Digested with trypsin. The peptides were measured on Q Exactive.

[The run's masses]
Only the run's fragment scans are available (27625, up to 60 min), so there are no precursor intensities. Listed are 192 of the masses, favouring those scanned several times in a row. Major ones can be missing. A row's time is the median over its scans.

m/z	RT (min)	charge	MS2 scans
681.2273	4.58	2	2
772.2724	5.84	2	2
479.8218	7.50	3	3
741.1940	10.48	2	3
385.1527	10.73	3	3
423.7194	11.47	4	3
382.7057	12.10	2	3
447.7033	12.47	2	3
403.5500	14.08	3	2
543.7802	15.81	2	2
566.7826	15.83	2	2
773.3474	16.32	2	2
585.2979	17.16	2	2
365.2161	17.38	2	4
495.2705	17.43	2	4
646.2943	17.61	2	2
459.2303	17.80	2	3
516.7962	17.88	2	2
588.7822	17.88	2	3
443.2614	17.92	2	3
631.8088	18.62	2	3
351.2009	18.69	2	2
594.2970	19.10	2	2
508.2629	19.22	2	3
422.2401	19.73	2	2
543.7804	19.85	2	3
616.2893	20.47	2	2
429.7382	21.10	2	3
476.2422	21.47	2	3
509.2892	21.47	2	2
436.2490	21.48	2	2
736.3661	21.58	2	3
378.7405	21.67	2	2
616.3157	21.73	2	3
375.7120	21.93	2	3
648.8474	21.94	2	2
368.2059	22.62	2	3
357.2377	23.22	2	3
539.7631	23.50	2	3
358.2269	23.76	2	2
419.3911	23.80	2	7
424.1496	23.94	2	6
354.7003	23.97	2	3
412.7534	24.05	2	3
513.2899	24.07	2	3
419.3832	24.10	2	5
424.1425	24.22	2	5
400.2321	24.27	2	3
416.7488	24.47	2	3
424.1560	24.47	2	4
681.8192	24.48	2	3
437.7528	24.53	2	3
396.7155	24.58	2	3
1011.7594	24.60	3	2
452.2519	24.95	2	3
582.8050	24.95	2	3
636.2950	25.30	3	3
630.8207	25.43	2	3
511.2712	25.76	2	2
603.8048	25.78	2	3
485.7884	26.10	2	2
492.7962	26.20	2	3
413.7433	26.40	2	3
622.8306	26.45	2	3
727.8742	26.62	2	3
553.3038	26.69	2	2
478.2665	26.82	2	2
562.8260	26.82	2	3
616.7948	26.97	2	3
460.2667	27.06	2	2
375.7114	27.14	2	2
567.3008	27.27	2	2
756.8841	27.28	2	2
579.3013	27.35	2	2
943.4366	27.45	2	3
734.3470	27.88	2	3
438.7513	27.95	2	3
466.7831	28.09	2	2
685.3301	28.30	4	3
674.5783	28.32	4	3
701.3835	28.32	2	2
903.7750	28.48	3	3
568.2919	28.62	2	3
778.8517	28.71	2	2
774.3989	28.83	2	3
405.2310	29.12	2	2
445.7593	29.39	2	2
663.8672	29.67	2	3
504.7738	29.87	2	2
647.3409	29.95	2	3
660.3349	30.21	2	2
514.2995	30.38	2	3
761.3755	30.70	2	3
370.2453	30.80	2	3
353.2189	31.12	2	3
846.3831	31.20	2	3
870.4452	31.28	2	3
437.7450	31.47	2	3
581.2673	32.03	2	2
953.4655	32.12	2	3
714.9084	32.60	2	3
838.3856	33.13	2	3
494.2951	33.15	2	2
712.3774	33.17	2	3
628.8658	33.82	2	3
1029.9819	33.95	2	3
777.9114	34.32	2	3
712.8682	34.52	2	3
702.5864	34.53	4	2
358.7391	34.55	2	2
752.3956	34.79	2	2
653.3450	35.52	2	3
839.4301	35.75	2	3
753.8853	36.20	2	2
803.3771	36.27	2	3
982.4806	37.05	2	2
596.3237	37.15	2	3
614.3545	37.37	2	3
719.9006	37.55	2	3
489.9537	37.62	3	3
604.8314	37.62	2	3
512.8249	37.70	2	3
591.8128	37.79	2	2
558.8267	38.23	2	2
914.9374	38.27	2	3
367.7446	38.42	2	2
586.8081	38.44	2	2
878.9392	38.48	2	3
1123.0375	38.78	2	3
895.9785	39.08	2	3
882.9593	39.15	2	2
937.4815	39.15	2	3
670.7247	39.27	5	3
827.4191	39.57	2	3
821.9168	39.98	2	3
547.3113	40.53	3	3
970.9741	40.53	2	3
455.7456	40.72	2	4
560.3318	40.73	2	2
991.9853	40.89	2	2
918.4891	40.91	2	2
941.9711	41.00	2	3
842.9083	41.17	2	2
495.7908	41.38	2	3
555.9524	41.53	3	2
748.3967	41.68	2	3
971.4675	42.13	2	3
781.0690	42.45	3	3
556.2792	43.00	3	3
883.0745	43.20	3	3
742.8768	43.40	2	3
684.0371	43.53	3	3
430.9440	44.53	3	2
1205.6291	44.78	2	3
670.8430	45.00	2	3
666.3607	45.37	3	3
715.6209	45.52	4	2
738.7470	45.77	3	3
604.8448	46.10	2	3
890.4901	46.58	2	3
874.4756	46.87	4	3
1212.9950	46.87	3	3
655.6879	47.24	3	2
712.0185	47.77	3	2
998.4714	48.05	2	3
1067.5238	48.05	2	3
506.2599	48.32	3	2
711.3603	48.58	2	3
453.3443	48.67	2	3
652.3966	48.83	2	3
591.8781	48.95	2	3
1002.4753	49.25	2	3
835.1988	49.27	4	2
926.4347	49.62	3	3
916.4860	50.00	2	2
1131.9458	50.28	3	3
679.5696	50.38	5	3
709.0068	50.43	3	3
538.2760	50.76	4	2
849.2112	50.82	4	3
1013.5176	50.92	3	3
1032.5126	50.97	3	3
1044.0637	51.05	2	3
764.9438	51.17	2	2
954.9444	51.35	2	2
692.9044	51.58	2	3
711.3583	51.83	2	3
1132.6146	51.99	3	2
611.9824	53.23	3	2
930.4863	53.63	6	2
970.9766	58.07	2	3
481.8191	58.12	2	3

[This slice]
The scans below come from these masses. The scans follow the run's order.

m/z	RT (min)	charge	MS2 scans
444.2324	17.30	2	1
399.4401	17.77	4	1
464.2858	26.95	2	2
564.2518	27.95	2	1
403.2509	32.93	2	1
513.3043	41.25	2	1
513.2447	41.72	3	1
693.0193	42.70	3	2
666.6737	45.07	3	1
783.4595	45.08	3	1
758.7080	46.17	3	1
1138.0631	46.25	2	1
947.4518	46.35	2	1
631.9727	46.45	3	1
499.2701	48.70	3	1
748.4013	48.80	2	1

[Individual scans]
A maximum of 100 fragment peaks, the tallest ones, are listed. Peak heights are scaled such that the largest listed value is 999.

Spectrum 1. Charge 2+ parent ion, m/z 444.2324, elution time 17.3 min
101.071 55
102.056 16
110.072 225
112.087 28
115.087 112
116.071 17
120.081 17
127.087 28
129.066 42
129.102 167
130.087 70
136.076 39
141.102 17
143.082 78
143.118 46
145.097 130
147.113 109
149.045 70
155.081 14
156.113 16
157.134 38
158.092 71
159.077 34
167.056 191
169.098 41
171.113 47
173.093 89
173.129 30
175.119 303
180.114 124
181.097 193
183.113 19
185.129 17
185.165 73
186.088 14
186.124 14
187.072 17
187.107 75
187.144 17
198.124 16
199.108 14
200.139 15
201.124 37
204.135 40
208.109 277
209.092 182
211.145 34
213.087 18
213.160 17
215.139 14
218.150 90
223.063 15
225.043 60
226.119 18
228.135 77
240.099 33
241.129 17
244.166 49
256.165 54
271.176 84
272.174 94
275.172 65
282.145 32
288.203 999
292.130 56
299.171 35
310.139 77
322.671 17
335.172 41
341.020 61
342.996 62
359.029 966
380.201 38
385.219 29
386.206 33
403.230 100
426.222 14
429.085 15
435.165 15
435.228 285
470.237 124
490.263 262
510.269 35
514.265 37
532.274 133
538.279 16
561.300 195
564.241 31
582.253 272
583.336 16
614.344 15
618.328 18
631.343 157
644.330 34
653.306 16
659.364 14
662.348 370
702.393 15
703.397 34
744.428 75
What each peak is: 175.119: y_1 | 288.203: y_2 | 403.230: y_3 | 490.263: y_4 | 561.300: y_5 | 662.348: y_6 | 380.201: y_7(2+) | 226.119: b_2 | 158.092: y_1-NH3 | 271.176: y_2-NH3 | 385.219: y_3-H2O | 386.206: y_3-NH3 | 322.671: y_6-H2O(2+) | 208.109: b_2-H2O | 209.092: b_2-NH3 | 310.139: b_3-NH3 | 582.253: b_6-H2O | 101.071: a_1 | 198.124: a_2 | 299.171: a_3 | 435.228: precursor-H2O(2+) | 145.097: int. TA-CO | 155.081: int. TA-H2O | 159.077: int. AS | 171.113: int. PT-CO | 173.093: int. TA | 181.097: int. PT-H2O | 199.108: int. PT | 112.087: R-NH3 immonium
Leading candidate: QPTASDLR
Estimated probability: 99%
Other contenders: nothing close
Probably mixed in: AALVEQAGK/2 at m/z 443.75, with 143.082: b_2 | 147.113: y_1 | 204.135: y_2 | 256.165: b_3 | 275.172: y_3 | 532.274: y_5 | 631.343: y_6 | 744.428: y_7

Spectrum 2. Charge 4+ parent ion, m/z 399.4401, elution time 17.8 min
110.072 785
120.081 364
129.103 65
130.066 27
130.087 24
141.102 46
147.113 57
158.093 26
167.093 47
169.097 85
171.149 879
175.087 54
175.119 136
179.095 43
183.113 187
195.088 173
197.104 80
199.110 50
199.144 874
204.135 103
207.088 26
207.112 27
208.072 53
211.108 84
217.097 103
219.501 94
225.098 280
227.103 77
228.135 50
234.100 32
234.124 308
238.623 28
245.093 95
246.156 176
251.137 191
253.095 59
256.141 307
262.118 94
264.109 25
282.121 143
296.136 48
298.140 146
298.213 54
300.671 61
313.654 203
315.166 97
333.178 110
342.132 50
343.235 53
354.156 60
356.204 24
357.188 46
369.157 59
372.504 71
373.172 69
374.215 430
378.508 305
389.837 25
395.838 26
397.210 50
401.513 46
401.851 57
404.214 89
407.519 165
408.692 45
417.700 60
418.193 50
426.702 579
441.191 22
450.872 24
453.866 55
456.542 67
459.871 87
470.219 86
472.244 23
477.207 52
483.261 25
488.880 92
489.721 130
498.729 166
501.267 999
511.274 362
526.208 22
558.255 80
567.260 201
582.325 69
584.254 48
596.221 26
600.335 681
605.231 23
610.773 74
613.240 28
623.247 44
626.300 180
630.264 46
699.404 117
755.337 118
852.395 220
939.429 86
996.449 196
What each peak is: 175.119: y_1 | 246.156: y_2 | 374.215: y_3 | 511.274: y_4 | 256.141: y_4(2+) | 626.300: y_5 | 313.654: y_5(2+) | 755.337: y_6 | 852.395: y_7 | 426.702: y_7(2+) | 939.429: y_8 | 470.219: y_8(2+) | 996.449: y_9 | 498.729: y_9(2+) | 567.260: y_10(2+) | 378.508: y_10(3+) | 610.773: y_11(2+) | 407.519: y_11(3+) | 456.542: y_12(3+) | 228.135: b_2 | 158.093: y_1-NH3 | 356.204: y_3-H2O | 417.700: y_7-H2O(2+) | 418.193: y_7-NH3(2+) | 489.721: y_9-H2O(2+) | 558.255: y_10-H2O(2+) | 211.108: b_2-NH3 | 357.188: b_3-H2O | 167.093: int. HG-CO | 195.088: int. HG | 197.104: int. SH-CO | 199.110: int. PE-CO | 207.088: int. SH-H2O | 225.098: int. SH | 227.103: int. PE | 234.124: int. NF-CO | 253.095: int. DH | 262.118: int. NF | 264.109: int. SHG-H2O | 282.121: int. SHG | 342.132: int. PED | 110.072: H immonium | 120.081: F immonium
Leading candidate: LNFSHGSPEDHQAR
Estimated probability: 99%
Other contenders: nothing close
Probably mixed in: VVVPAEGK/2 at m/z 399.74, with 147.113: y_1 | 199.144: b_2 | 204.135: y_2 | 298.213: b_3 | 333.178: y_3 | 404.214: y_4 | 501.267: y_5 | 600.335: y_6 | 699.404: y_7

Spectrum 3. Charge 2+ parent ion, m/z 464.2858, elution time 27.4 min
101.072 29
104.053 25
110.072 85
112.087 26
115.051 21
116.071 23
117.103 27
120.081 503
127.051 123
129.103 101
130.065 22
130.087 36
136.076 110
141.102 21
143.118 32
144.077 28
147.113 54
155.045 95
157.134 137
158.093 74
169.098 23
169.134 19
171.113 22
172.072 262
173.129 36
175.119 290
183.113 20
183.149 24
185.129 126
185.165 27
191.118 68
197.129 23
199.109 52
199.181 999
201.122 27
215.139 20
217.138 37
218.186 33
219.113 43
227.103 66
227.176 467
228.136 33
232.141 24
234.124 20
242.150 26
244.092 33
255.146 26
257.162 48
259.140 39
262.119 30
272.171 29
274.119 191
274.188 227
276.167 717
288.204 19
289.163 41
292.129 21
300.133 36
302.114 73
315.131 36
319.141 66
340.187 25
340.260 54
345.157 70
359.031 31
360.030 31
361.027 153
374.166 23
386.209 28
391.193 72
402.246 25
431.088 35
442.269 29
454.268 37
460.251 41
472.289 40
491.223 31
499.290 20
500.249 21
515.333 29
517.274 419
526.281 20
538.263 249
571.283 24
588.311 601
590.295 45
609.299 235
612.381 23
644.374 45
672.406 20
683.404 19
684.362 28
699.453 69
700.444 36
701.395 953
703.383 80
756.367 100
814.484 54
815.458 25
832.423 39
What each peak is: 175.119: y_1 | 274.188: y_2 | 460.251: y_4 | 517.274: y_5 | 259.140: y_5(2+) | 588.311: y_6 | 701.395: y_7 | 814.484: y_8 | 227.176: b_2 | 340.260: b_3 | 158.093: y_1-NH3 | 257.162: y_2-NH3 | 500.249: y_5-NH3 | 571.283: y_6-NH3 | 684.362: y_7-NH3 | 199.181: a_2 | 115.051: int. GG | 157.134: int. LA-CO | 185.129: int. LA | 242.150: int. LAG | 244.092: int. GGE | 315.131: int. AGGE | 112.087: R-NH3 immonium
Leading candidate: LILAGGEVR
Estimated probability: 99%
Other contenders: nothing close

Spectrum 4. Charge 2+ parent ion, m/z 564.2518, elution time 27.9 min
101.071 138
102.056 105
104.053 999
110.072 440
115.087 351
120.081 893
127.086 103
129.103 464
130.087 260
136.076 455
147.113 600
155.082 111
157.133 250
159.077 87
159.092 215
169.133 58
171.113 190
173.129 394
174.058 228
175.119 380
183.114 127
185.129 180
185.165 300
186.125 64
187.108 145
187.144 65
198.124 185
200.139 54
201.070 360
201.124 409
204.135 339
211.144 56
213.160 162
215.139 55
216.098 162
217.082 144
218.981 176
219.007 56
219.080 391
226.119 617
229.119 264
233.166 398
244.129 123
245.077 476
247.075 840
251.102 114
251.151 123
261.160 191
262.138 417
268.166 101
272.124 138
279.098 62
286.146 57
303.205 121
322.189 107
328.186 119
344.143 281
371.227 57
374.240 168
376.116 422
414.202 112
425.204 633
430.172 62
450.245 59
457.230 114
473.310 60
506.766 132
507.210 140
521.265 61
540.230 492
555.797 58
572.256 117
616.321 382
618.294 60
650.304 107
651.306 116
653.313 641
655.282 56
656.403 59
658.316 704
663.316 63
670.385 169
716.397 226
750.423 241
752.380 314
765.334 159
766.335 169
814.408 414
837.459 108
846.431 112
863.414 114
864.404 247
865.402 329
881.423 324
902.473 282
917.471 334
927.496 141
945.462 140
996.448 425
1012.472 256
What each peak is: 147.113: y_1 | 262.138: y_2 | 425.204: y_3 | 540.230: y_4 | 653.313: y_5 | 752.380: y_6 | 881.423: y_7 | 996.448: y_8 | 247.075: b_2 | 376.116: b_3 | 129.103: y_1-H2O | 130.087: y_1-NH3 | 244.129: y_2-H2O | 863.414: y_7-H2O | 864.404: y_7-NH3 | 219.080: a_2 | 328.186: int. VLD | 344.143: int. DEV | 457.230: int. DEVL | 507.210: int. LDYD | 102.056: E immonium | 104.053: M immonium | 136.076: Y immonium
Leading candidate: MDEVLDYDK
Estimated probability: 99%
Other contenders: nothing close

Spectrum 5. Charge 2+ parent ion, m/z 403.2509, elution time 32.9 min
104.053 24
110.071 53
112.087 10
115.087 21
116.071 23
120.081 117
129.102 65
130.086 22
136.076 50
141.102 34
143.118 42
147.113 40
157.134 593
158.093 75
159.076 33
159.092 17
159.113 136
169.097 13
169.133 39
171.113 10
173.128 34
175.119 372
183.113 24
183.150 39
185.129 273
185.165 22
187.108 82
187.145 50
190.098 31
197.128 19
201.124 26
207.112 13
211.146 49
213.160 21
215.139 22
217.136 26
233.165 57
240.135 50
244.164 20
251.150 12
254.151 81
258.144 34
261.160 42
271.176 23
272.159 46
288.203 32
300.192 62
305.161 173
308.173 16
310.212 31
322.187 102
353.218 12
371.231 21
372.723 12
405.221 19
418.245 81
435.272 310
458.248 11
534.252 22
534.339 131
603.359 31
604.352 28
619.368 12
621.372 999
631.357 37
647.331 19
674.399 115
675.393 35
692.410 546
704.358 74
What each peak is: 175.119: y_1 | 322.187: y_2 | 435.272: y_3 | 534.339: y_4 | 621.372: y_5 | 692.410: y_6 | 185.129: b_2 | 272.159: b_3 | 371.231: b_4 | 158.093: y_1-NH3 | 305.161: y_2-NH3 | 418.245: y_3-NH3 | 603.359: y_5-H2O | 674.399: y_6-H2O | 254.151: b_3-H2O | 353.218: b_4-H2O | 157.134: a_2 | 244.164: a_3 | 159.076: int. AS | 159.113: int. SV-CO | 169.097: int. SV-H2O | 185.165: int. VL-CO | 187.108: int. SV | 213.160: int. VL | 233.165: int. LF-CO | 240.135: int. ASV-H2O | 258.144: int. ASV | 261.160: int. LF | 300.192: int. SVL | 112.087: R-NH3 immonium | 120.081: F immonium
Leading candidate: LASVLFR
Estimated probability: 99%
Other contenders: nothing close

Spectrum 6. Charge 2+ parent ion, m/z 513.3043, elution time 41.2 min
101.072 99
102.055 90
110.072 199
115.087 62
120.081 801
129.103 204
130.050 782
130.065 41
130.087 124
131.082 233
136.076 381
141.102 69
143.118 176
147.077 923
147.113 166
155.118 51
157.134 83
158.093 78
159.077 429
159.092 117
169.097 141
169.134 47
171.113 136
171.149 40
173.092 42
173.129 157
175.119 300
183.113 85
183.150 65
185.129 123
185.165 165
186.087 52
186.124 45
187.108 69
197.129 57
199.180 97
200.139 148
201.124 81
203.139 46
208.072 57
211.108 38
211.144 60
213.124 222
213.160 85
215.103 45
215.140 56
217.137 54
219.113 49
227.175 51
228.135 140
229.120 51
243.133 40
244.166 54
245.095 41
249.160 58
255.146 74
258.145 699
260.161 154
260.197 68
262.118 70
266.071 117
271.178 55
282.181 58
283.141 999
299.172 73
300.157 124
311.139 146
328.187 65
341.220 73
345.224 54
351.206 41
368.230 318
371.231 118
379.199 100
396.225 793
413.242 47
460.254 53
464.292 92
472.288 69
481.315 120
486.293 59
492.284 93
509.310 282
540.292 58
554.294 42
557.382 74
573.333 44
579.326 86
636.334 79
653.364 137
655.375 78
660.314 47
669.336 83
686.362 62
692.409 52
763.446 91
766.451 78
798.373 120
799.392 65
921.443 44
What each peak is: 147.077: y_1 | 260.161: y_2 | 655.375: y_6 | 159.077: b_2 | 258.145: b_3 | 371.231: b_4 | 653.364: b_7 | 766.451: b_8 | 130.050: y_1-NH3 | 243.133: y_2-NH3 | 636.334: b_7-NH3 | 131.082: a_2 | 282.181: int. LPA | 283.141: int. PAN | 299.172: int. ANL | 341.220: int. NLI | 396.225: int. LPAN | 509.310: int. PANLI | 101.072: Q immonium
Leading candidate: SAVLPANLIQ
Estimated probability: 99%
Other contenders: nothing close

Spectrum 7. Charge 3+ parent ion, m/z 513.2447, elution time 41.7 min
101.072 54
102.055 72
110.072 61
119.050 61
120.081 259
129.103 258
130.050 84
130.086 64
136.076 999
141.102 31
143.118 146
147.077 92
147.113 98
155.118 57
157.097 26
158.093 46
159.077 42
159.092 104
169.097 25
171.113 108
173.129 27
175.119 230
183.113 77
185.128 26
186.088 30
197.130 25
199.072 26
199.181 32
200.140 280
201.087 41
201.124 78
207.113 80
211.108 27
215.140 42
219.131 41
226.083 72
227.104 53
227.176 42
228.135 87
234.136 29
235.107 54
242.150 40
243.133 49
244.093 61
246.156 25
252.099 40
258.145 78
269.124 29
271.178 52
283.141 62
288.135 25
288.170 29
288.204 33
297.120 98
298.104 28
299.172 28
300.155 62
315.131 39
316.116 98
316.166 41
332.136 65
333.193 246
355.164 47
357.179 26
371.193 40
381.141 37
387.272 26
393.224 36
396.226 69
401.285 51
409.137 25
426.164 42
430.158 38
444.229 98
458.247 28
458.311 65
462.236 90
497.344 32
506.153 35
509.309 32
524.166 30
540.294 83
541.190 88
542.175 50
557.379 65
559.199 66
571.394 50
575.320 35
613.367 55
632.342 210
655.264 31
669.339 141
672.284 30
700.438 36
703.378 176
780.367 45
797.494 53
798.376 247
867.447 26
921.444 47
What each peak is: 147.113: y_1 | 333.193: y_2 | 462.236: y_3 | 575.320: y_4 | 632.342: y_5 | 703.378: y_6 | 244.093: b_2 | 315.131: b_3 | 559.199: b_5 | 672.284: b_6 | 129.103: y_1-H2O | 130.086: y_1-NH3 | 316.166: y_2-NH3 | 444.229: y_3-H2O | 226.083: b_2-H2O | 297.120: b_3-H2O | 298.104: b_3-NH3 | 426.164: b_4-H2O | 541.190: b_5-H2O | 542.175: b_5-NH3 | 655.264: b_6-NH3 | 102.055: a_1 | 242.150: int. AGI | 300.155: int. GIE | 316.116: int. AED | 371.193: int. AGIE | 430.158: int. NAED | 136.076: Y immonium | 159.092: W immonium
Leading candidate: ENAEDIYAGIEWK
Estimated probability: 99%
Other contenders: nothing close
Probably mixed in: NLEEFFAR/2 at m/z 513.26, with 175.119: y_1 | 228.135: b_2 | 246.156: y_2 | 357.179: b_3 | 393.224: y_3 | 540.294: y_4 | 669.339: y_5 | 798.376: y_6

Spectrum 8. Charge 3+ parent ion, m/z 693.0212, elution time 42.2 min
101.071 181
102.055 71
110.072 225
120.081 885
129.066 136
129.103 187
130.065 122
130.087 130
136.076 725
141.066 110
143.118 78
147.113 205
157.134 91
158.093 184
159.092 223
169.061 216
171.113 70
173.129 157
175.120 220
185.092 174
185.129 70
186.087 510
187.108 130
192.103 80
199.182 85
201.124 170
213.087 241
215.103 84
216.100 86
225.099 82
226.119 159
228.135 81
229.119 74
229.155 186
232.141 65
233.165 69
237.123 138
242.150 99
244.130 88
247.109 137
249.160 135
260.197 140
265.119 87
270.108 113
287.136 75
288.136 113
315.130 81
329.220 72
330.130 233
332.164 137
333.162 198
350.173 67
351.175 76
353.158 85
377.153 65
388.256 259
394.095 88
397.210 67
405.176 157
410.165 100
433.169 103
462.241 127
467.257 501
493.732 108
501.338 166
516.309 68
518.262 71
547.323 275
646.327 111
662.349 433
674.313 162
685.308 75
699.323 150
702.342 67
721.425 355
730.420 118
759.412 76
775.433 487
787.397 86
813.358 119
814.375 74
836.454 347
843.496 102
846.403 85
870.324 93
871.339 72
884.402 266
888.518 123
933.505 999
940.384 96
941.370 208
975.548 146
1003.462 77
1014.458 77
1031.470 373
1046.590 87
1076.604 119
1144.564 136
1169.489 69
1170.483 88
What each peak is: 147.113: y_1 | 260.197: y_2 | 388.256: y_4 | 501.338: y_5 | 721.425: y_7 | 836.454: y_8 | 933.505: y_9 | 467.257: y_9(2+) | 1046.590: y_10 | 186.087: b_2 | 685.308: b_6 | 813.358: b_7 | 884.402: b_8 | 1031.470: b_9 | 1144.564: b_10 | 129.103: y_1-H2O | 130.087: y_1-NH3 | 169.061: b_2-NH3 | 158.093: a_2 | 129.066: int. GA | 143.118: int. LG-CO | 157.134: int. AL-CO | 171.113: int. LG | 185.092: int. PD-CO | 185.129: int. AL | 213.087: int. PD | 216.100: int. QS | 225.099: int. SH | 242.150: int. LGA | 270.108: int. PDG | 353.158: int. QSH | 433.169: int. PDGY | 101.071: Q immonium | 110.072: H immonium | 120.081: F immonium | 136.076: Y immonium
Leading candidate: GQFQSHQAFLPDGYLGALK
Estimated probability: 99%
Other contenders: nothing close

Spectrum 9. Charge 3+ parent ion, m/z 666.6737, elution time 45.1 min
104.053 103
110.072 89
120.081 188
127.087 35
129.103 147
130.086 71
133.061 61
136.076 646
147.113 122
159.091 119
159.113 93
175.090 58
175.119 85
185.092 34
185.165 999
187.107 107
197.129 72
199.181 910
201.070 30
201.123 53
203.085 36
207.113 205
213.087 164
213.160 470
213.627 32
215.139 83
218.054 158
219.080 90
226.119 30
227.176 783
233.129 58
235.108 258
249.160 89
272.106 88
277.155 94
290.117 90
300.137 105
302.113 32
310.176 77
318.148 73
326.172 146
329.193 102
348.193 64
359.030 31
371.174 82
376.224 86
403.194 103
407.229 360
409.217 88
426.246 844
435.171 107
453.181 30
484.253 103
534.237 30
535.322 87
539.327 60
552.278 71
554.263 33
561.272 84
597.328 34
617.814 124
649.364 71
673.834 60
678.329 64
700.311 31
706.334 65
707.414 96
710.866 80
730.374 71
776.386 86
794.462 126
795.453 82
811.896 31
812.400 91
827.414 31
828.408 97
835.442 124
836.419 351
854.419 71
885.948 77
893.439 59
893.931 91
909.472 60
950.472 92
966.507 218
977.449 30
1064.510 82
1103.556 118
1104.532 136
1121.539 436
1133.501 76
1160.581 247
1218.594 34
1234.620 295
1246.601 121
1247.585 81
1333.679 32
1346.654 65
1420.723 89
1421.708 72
What each peak is: 147.113: y_1 | 310.176: y_2 | 407.229: y_3 | 535.322: y_4 | 649.364: y_5 | 835.442: y_6 | 950.472: y_7 | 1064.510: y_8 | 1121.539: y_9 | 561.272: y_9(2+) | 1234.620: y_10 | 617.814: y_10(2+) | 1333.679: y_11 | 1420.723: y_12 | 710.866: y_12(2+) | 776.386: y_13(2+) | 811.896: y_14(2+) | 893.439: y_15(2+) | 213.160: b_2 | 376.224: b_3 | 129.103: y_1-H2O | 130.086: y_1-NH3 | 836.419: b_15-NH3(2+) | 185.165: a_2 | 272.106: int. AMS-H2O | 290.117: int. AMS | 300.137: int. MSV-H2O | 318.148: int. MSV | 348.193: int. LYA | 453.181: int. YAMS | 104.053: M immonium | 136.076: Y immonium | 159.091: W immonium
Leading candidate: VLYAMSVLGNDWNKPYK
Estimated probability: 90%
Other contenders: nothing close
Probably mixed in: LIVPDLWGHGDSPALPPGR/3 at m/z 666.36, with 175.119: y_1 | 227.176: b_2 | 329.193: y_3 | 426.246: y_4 | 539.327: y_5 | 909.472: y_9 | 1103.556: y_11 | 1160.581: y_12 | 1346.654: y_13

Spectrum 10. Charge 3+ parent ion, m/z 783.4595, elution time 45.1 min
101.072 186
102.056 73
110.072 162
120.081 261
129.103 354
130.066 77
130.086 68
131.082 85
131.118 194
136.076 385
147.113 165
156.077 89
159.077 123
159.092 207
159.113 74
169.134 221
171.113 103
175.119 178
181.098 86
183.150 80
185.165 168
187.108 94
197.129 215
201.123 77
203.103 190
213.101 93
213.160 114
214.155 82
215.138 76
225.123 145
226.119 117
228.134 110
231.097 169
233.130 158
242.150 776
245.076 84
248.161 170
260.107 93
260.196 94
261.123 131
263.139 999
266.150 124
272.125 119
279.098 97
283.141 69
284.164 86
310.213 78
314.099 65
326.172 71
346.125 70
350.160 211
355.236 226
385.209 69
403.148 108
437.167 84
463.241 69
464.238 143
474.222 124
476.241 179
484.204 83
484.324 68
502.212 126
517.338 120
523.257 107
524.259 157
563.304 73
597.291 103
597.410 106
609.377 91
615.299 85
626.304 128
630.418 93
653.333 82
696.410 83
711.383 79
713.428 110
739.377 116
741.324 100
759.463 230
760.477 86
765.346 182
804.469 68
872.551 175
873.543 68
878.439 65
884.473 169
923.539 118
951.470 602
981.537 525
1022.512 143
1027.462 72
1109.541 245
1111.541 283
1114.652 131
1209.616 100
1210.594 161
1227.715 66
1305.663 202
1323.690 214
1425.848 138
What each peak is: 147.113: y_1 | 260.196: y_2 | 517.338: y_5 | 630.418: y_6 | 759.463: y_7 | 872.551: y_8 | 1114.652: y_10 | 1227.715: y_11 | 1425.848: y_13 | 713.428: y_13(2+) | 609.377: b_6 | 696.410: b_7 | 923.539: b_9 | 129.103: y_1-H2O | 130.086: y_1-NH3 | 283.141: b_3-NH3 | 101.072: Q immonium | 102.056: E immonium
Leading candidate: GNKPVISVQPTLNQIELGTVLK
Estimated probability: 90%
Other contenders: nothing close

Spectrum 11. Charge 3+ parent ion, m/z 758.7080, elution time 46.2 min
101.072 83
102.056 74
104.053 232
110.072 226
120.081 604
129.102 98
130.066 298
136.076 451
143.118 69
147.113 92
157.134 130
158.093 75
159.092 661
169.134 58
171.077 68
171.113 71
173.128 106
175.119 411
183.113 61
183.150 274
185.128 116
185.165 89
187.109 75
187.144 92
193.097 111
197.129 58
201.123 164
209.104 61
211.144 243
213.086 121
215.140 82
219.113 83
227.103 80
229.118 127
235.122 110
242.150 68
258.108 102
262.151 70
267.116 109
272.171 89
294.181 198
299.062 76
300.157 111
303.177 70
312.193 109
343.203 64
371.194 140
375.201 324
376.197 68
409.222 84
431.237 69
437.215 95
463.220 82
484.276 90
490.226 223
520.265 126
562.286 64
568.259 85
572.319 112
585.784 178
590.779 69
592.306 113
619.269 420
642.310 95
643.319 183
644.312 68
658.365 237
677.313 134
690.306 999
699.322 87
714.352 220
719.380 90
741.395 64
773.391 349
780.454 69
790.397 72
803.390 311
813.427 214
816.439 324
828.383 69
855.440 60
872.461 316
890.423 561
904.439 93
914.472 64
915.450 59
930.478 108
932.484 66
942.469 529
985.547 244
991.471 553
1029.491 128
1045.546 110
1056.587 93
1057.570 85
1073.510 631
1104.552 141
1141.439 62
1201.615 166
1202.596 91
What each peak is: 175.119: y_1 | 375.201: y_3 | 490.226: y_4 | 619.269: y_5 | 690.306: y_6 | 803.390: y_7 | 890.423: y_8 | 991.471: y_9 | 1104.552: y_10 | 1201.615: y_11 | 643.319: b_6 | 714.352: b_7 | 813.427: b_8 | 942.469: b_9 | 1073.510: b_10 | 585.784: b_11(2+) | 158.093: y_1-NH3 | 592.306: y_11-H2O(2+) | 193.097: a_2 | 914.472: a_9 | 143.118: int. AV-CO | 157.134: int. AI-CO | 171.113: int. AV | 173.128: int. SL-CO | 183.113: int. SL-H2O | 183.150: int. PL-CO | 185.128: int. AI | 187.144: int. LT-CO | 197.129: int. LT-H2O | 201.123: int. SL | 209.104: int. HA | 211.144: int. PL | 215.140: int. LT | 229.118: int. VE | 294.181: int. PLT-H2O | 300.157: int. AVE | 312.193: int. PLT | 437.215: int. HAVE | 102.056: E immonium | 104.053: M immonium | 110.072: H immonium | 136.076: Y immonium
Leading candidate: GYTAIHAVEMPLTSLAEDAER
Estimated probability: 99%
Other contenders: nothing close

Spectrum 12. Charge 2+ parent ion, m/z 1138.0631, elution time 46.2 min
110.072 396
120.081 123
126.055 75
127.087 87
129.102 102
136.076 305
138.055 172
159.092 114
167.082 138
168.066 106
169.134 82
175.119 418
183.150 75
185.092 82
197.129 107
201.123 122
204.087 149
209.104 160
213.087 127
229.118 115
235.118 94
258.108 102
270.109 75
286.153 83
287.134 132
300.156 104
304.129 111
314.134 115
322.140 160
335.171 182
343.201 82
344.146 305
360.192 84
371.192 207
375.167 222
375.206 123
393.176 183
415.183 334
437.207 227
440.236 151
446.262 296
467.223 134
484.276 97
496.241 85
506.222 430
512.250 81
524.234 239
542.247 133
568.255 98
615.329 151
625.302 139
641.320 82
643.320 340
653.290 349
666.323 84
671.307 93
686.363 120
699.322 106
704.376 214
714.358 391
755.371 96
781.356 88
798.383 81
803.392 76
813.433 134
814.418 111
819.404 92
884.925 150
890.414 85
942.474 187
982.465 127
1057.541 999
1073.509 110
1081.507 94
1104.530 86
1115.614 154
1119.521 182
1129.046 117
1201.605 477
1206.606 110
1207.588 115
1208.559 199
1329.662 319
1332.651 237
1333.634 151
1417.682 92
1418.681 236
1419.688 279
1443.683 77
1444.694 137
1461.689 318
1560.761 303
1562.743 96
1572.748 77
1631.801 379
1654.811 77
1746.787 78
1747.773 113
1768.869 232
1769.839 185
What each peak is: 175.119: y_1 | 375.206: y_3 | 803.392: y_7 | 890.414: y_8 | 1201.605: y_11 | 1332.651: y_12 | 1461.689: y_13 | 1560.761: y_14 | 1631.801: y_15 | 1768.869: y_16 | 884.925: y_16(2+) | 322.140: b_3 | 393.176: b_4 | 643.320: b_6 | 714.358: b_7 | 813.433: b_8 | 942.474: b_9 | 1073.509: b_10 | 286.153: y_2-H2O | 287.134: y_2-NH3 | 1443.683: y_13-H2O | 304.129: b_3-H2O | 375.167: b_4-H2O | 625.302: b_6-H2O | 615.329: a_6 | 686.363: a_7 | 1129.046: precursor-NH3(2+) | 300.156: int. AVE | 110.072: H immonium | 136.076: Y immonium | 1444.694: y_13-H2O isotope
Leading candidate: GYTAIHAVEMPLTSLAEDAER selected as M+1
Estimated probability: 99%
Other contenders: nothing close

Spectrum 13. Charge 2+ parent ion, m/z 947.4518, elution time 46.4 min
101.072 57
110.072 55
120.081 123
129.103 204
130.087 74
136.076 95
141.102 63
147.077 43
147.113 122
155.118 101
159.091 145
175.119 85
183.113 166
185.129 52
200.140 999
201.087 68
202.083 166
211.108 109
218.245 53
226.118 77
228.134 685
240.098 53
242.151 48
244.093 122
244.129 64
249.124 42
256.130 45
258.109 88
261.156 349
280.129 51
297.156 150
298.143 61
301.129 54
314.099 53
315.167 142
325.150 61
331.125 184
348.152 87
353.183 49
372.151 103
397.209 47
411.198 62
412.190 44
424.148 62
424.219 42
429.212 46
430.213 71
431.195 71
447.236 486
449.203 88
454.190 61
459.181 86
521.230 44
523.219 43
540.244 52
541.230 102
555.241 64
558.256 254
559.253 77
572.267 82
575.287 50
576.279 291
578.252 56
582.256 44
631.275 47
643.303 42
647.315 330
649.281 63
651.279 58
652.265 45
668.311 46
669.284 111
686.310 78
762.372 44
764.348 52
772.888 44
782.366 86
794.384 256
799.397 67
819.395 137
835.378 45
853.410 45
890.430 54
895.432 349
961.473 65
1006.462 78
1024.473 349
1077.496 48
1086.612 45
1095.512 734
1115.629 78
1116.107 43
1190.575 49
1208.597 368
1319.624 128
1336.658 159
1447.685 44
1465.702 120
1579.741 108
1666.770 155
What each peak is: 147.113: y_1 | 261.156: y_2 | 447.236: y_3 | 576.279: y_4 | 647.315: y_5 | 794.384: y_6 | 895.432: y_7 | 1024.473: y_8 | 1095.512: y_9 | 1208.597: y_10 | 1336.658: y_11 | 1465.702: y_12 | 1579.741: y_13 | 1666.770: y_14 | 890.430: y_15(2+) | 228.134: b_2 | 315.167: b_3 | 429.212: b_4 | 558.256: b_5 | 686.310: b_6 | 799.397: b_7 | 1447.685: b_13 | 129.103: y_1-H2O | 130.087: y_1-NH3 | 244.129: y_2-NH3 | 430.213: y_3-NH3 | 559.253: y_4-NH3 | 1006.462: y_8-H2O | 1077.496: y_9-H2O | 1190.575: y_10-H2O | 1319.624: y_11-NH3 | 211.108: b_2-NH3 | 297.156: b_3-H2O | 298.143: b_3-NH3 | 411.198: b_4-H2O | 540.244: b_5-H2O | 541.230: b_5-NH3 | 669.284: b_6-NH3 | 782.366: b_7-NH3 | 853.410: b_8-NH3 | 200.140: a_2 | 185.129: int. LA | 201.087: int. AE | 202.083: int. SN | 240.098: int. EQ-H2O | 242.151: int. QL | 244.093: int. NE | 249.124: int. TF | 258.109: int. EQ | 301.129: int. WN | 331.125: int. SNE | 372.151: int. NEQ | 449.203: int. AETF | 459.181: int. SNEQ | 101.072: Q immonium | 120.081: F immonium | 159.091: W immonium
Leading candidate: NLSNEQLAETFAEWNK
Estimated probability: 99%
Other contenders: nothing close

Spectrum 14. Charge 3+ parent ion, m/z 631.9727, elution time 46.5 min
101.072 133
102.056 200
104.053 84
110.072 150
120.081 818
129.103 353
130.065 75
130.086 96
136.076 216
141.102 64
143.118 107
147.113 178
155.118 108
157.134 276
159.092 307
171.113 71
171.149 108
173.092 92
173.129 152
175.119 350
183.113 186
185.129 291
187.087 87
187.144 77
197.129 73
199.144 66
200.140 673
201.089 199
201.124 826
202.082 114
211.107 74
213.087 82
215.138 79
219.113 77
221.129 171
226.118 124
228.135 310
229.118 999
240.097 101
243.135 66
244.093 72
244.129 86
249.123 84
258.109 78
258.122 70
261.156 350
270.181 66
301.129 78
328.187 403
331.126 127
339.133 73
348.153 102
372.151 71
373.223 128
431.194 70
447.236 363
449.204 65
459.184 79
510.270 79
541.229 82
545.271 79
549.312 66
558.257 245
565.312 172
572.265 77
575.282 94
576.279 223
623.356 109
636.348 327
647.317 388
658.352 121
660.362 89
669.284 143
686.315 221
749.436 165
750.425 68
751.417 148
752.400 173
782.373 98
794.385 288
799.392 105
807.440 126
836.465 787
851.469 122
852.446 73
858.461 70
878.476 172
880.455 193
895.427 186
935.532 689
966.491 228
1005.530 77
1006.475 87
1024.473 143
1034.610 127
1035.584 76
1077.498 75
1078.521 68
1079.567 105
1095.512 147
The same neutral mass as scan 13, in a different charge state and at about the same time. The peaks in common include that scan's y_2, y_3, y_4, y_5, y_6, y_7, y_8 and y_9.
What each peak is: 147.113: y_1 | 261.156: y_2 | 447.236: y_3 | 576.279: y_4 | 647.317: y_5 | 794.385: y_6 | 895.427: y_7 | 1024.473: y_8 | 1095.512: y_9 | 228.135: b_2 | 558.257: b_5 | 686.315: b_6 | 799.392: b_7 | 129.103: y_1-H2O | 130.086: y_1-NH3 | 244.129: y_2-NH3 | 1077.498: y_9-H2O | 211.107: b_2-NH3 | 541.229: b_5-NH3 | 669.284: b_6-NH3 | 782.373: b_7-NH3 | 200.140: a_2 | 331.126: int. SNE | 348.153: int. FAE | 372.151: int. NEQ | 449.204: int. AETF | 459.184: int. SNEQ | 101.072: Q immonium | 102.056: E immonium | 120.081: F immonium | 159.092: W immonium
Leading candidate: NLSNEQLAETFAEWNK
Estimated probability: 99%
Other contenders: nothing close

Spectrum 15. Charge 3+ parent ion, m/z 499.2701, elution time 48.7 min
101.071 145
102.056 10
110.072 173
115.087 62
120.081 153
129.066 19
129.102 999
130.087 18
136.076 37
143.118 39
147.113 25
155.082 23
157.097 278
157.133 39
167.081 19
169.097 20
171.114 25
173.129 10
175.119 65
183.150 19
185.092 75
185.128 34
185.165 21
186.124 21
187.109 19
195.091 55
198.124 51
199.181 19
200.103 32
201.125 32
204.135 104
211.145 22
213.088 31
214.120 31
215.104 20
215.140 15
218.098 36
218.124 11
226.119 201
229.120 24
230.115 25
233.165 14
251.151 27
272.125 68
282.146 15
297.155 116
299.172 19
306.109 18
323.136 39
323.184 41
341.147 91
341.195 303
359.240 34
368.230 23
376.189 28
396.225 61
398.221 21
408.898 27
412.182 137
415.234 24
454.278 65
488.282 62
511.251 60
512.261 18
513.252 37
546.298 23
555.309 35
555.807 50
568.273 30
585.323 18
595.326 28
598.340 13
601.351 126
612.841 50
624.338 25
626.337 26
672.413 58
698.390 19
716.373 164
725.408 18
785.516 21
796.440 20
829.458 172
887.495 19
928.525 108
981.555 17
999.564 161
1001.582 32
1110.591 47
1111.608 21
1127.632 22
What each peak is: 147.113: y_1 | 204.135: y_2 | 341.195: y_3 | 454.278: y_4 | 601.351: y_5 | 716.373: y_6 | 829.458: y_7 | 415.234: y_7(2+) | 928.525: y_8 | 999.564: y_9 | 1127.632: y_10 | 612.841: y_11(2+) | 408.898: y_11(3+) | 157.097: b_2 | 272.125: b_3 | 568.273: b_6 | 130.087: y_1-NH3 | 186.124: y_2-H2O | 187.109: y_2-NH3 | 323.184: y_3-H2O | 981.555: y_9-H2O | 1110.591: y_10-NH3 | 555.309: y_10-H2O(2+) | 555.807: y_10-NH3(2+) | 129.102: a_2 | 143.118: int. AV-CO | 171.114: int. AV | 185.092: int. DP-CO | 198.124: int. PQ-CO | 200.103: int. QA | 201.125: int. LD-CO | 213.088: int. DP | 215.104: int. VD | 226.119: int. PQ | 229.120: int. LD | 251.151: int. IH | 297.155: int. PQA | 299.172: int. QAV | 341.147: int. DPQ | 376.189: int. LDF | 396.225: int. PQAV | 398.221: int. FIH | 412.182: int. DPQA | 624.338: int. PQAVLD | 101.071: Q immonium | 110.072: H immonium | 120.081: F immonium
Leading candidate: GVDPQAVLDFIHGK
Estimated probability: 99%
Other contenders: nothing close

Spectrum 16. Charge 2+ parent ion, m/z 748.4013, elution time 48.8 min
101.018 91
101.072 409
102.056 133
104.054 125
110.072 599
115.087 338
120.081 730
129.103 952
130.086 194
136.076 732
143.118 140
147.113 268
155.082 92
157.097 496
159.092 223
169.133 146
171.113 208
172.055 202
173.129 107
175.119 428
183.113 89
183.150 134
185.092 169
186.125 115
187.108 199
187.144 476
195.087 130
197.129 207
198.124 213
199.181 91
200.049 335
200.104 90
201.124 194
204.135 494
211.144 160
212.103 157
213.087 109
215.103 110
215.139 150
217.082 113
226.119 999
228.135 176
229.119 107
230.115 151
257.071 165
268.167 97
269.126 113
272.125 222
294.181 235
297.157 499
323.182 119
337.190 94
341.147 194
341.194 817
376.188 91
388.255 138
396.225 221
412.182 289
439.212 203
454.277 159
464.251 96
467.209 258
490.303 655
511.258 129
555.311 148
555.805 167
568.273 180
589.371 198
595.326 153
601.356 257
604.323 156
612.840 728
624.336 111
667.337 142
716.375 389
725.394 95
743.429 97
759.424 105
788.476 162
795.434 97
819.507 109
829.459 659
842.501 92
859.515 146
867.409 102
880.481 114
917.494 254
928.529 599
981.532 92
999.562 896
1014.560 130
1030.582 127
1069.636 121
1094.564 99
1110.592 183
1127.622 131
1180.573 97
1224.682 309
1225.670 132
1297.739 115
The same neutral mass as scan 15, in a different charge state and at about the same time. The peaks in common include that scan's y_3, y_4, y_6, y_7, y_8, y_9, y_10 and y_11(2+).
What each peak is: 147.113: y_1 | 204.135: y_2 | 341.194: y_3 | 454.277: y_4 | 716.375: y_6 | 829.459: y_7 | 928.529: y_8 | 999.562: y_9 | 1127.622: y_10 | 1224.682: y_11 | 612.840: y_11(2+) | 157.097: b_2 | 272.125: b_3 | 568.273: b_6 | 667.337: b_7 | 130.086: y_1-NH3 | 186.125: y_2-H2O | 187.108: y_2-NH3 | 323.182: y_3-H2O | 1110.592: y_10-NH3 | 555.311: y_10-H2O(2+) | 555.805: y_10-NH3(2+) | 604.323: y_11-NH3(2+) | 129.103: a_2 | 143.118: int. AV-CO | 171.113: int. AV | 185.092: int. DP-CO | 195.087: int. HG | 198.124: int. PQ-CO | 200.104: int. QA | 201.124: int. LD-CO | 213.087: int. DP | 215.103: int. VD | 226.119: int. PQ | 229.119: int. LD | 297.157: int. PQA | 341.147: int. DPQ | 376.188: int. LDF | 396.225: int. PQAV | 412.182: int. DPQA | 624.336: int. PQAVLD | 101.072: Q immonium | 110.072: H immonium | 120.081: F immonium
Leading candidate: GVDPQAVLDFIHGK
Estimated probability: 99%
Other contenders: nothing close

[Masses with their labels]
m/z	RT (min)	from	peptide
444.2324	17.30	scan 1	QPTASDLR
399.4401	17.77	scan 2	LNFSHGSPEDHQAR
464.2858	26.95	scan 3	LILAGGEVR
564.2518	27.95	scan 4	MDEVLDYDK
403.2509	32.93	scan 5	LASVLFR
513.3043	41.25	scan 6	SAVLPANLIQ
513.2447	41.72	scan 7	ENAEDIYAGIEWK
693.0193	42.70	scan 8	GQFQSHQAFLPDGYLGALK
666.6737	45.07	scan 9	VLYAMSVLGNDWNKPYK
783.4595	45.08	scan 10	GNKPVISVQPTLNQIELGTVLK
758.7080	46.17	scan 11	GYTAIHAVEMPLTSLAEDAER
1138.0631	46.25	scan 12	GYTAIHAVEMPLTSLAEDAER selected as M+1
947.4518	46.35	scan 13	NLSNEQLAETFAEWNK
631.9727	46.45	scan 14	NLSNEQLAETFAEWNK
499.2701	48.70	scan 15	GVDPQAVLDFIHGK
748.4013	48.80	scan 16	GVDPQAVLDFIHGK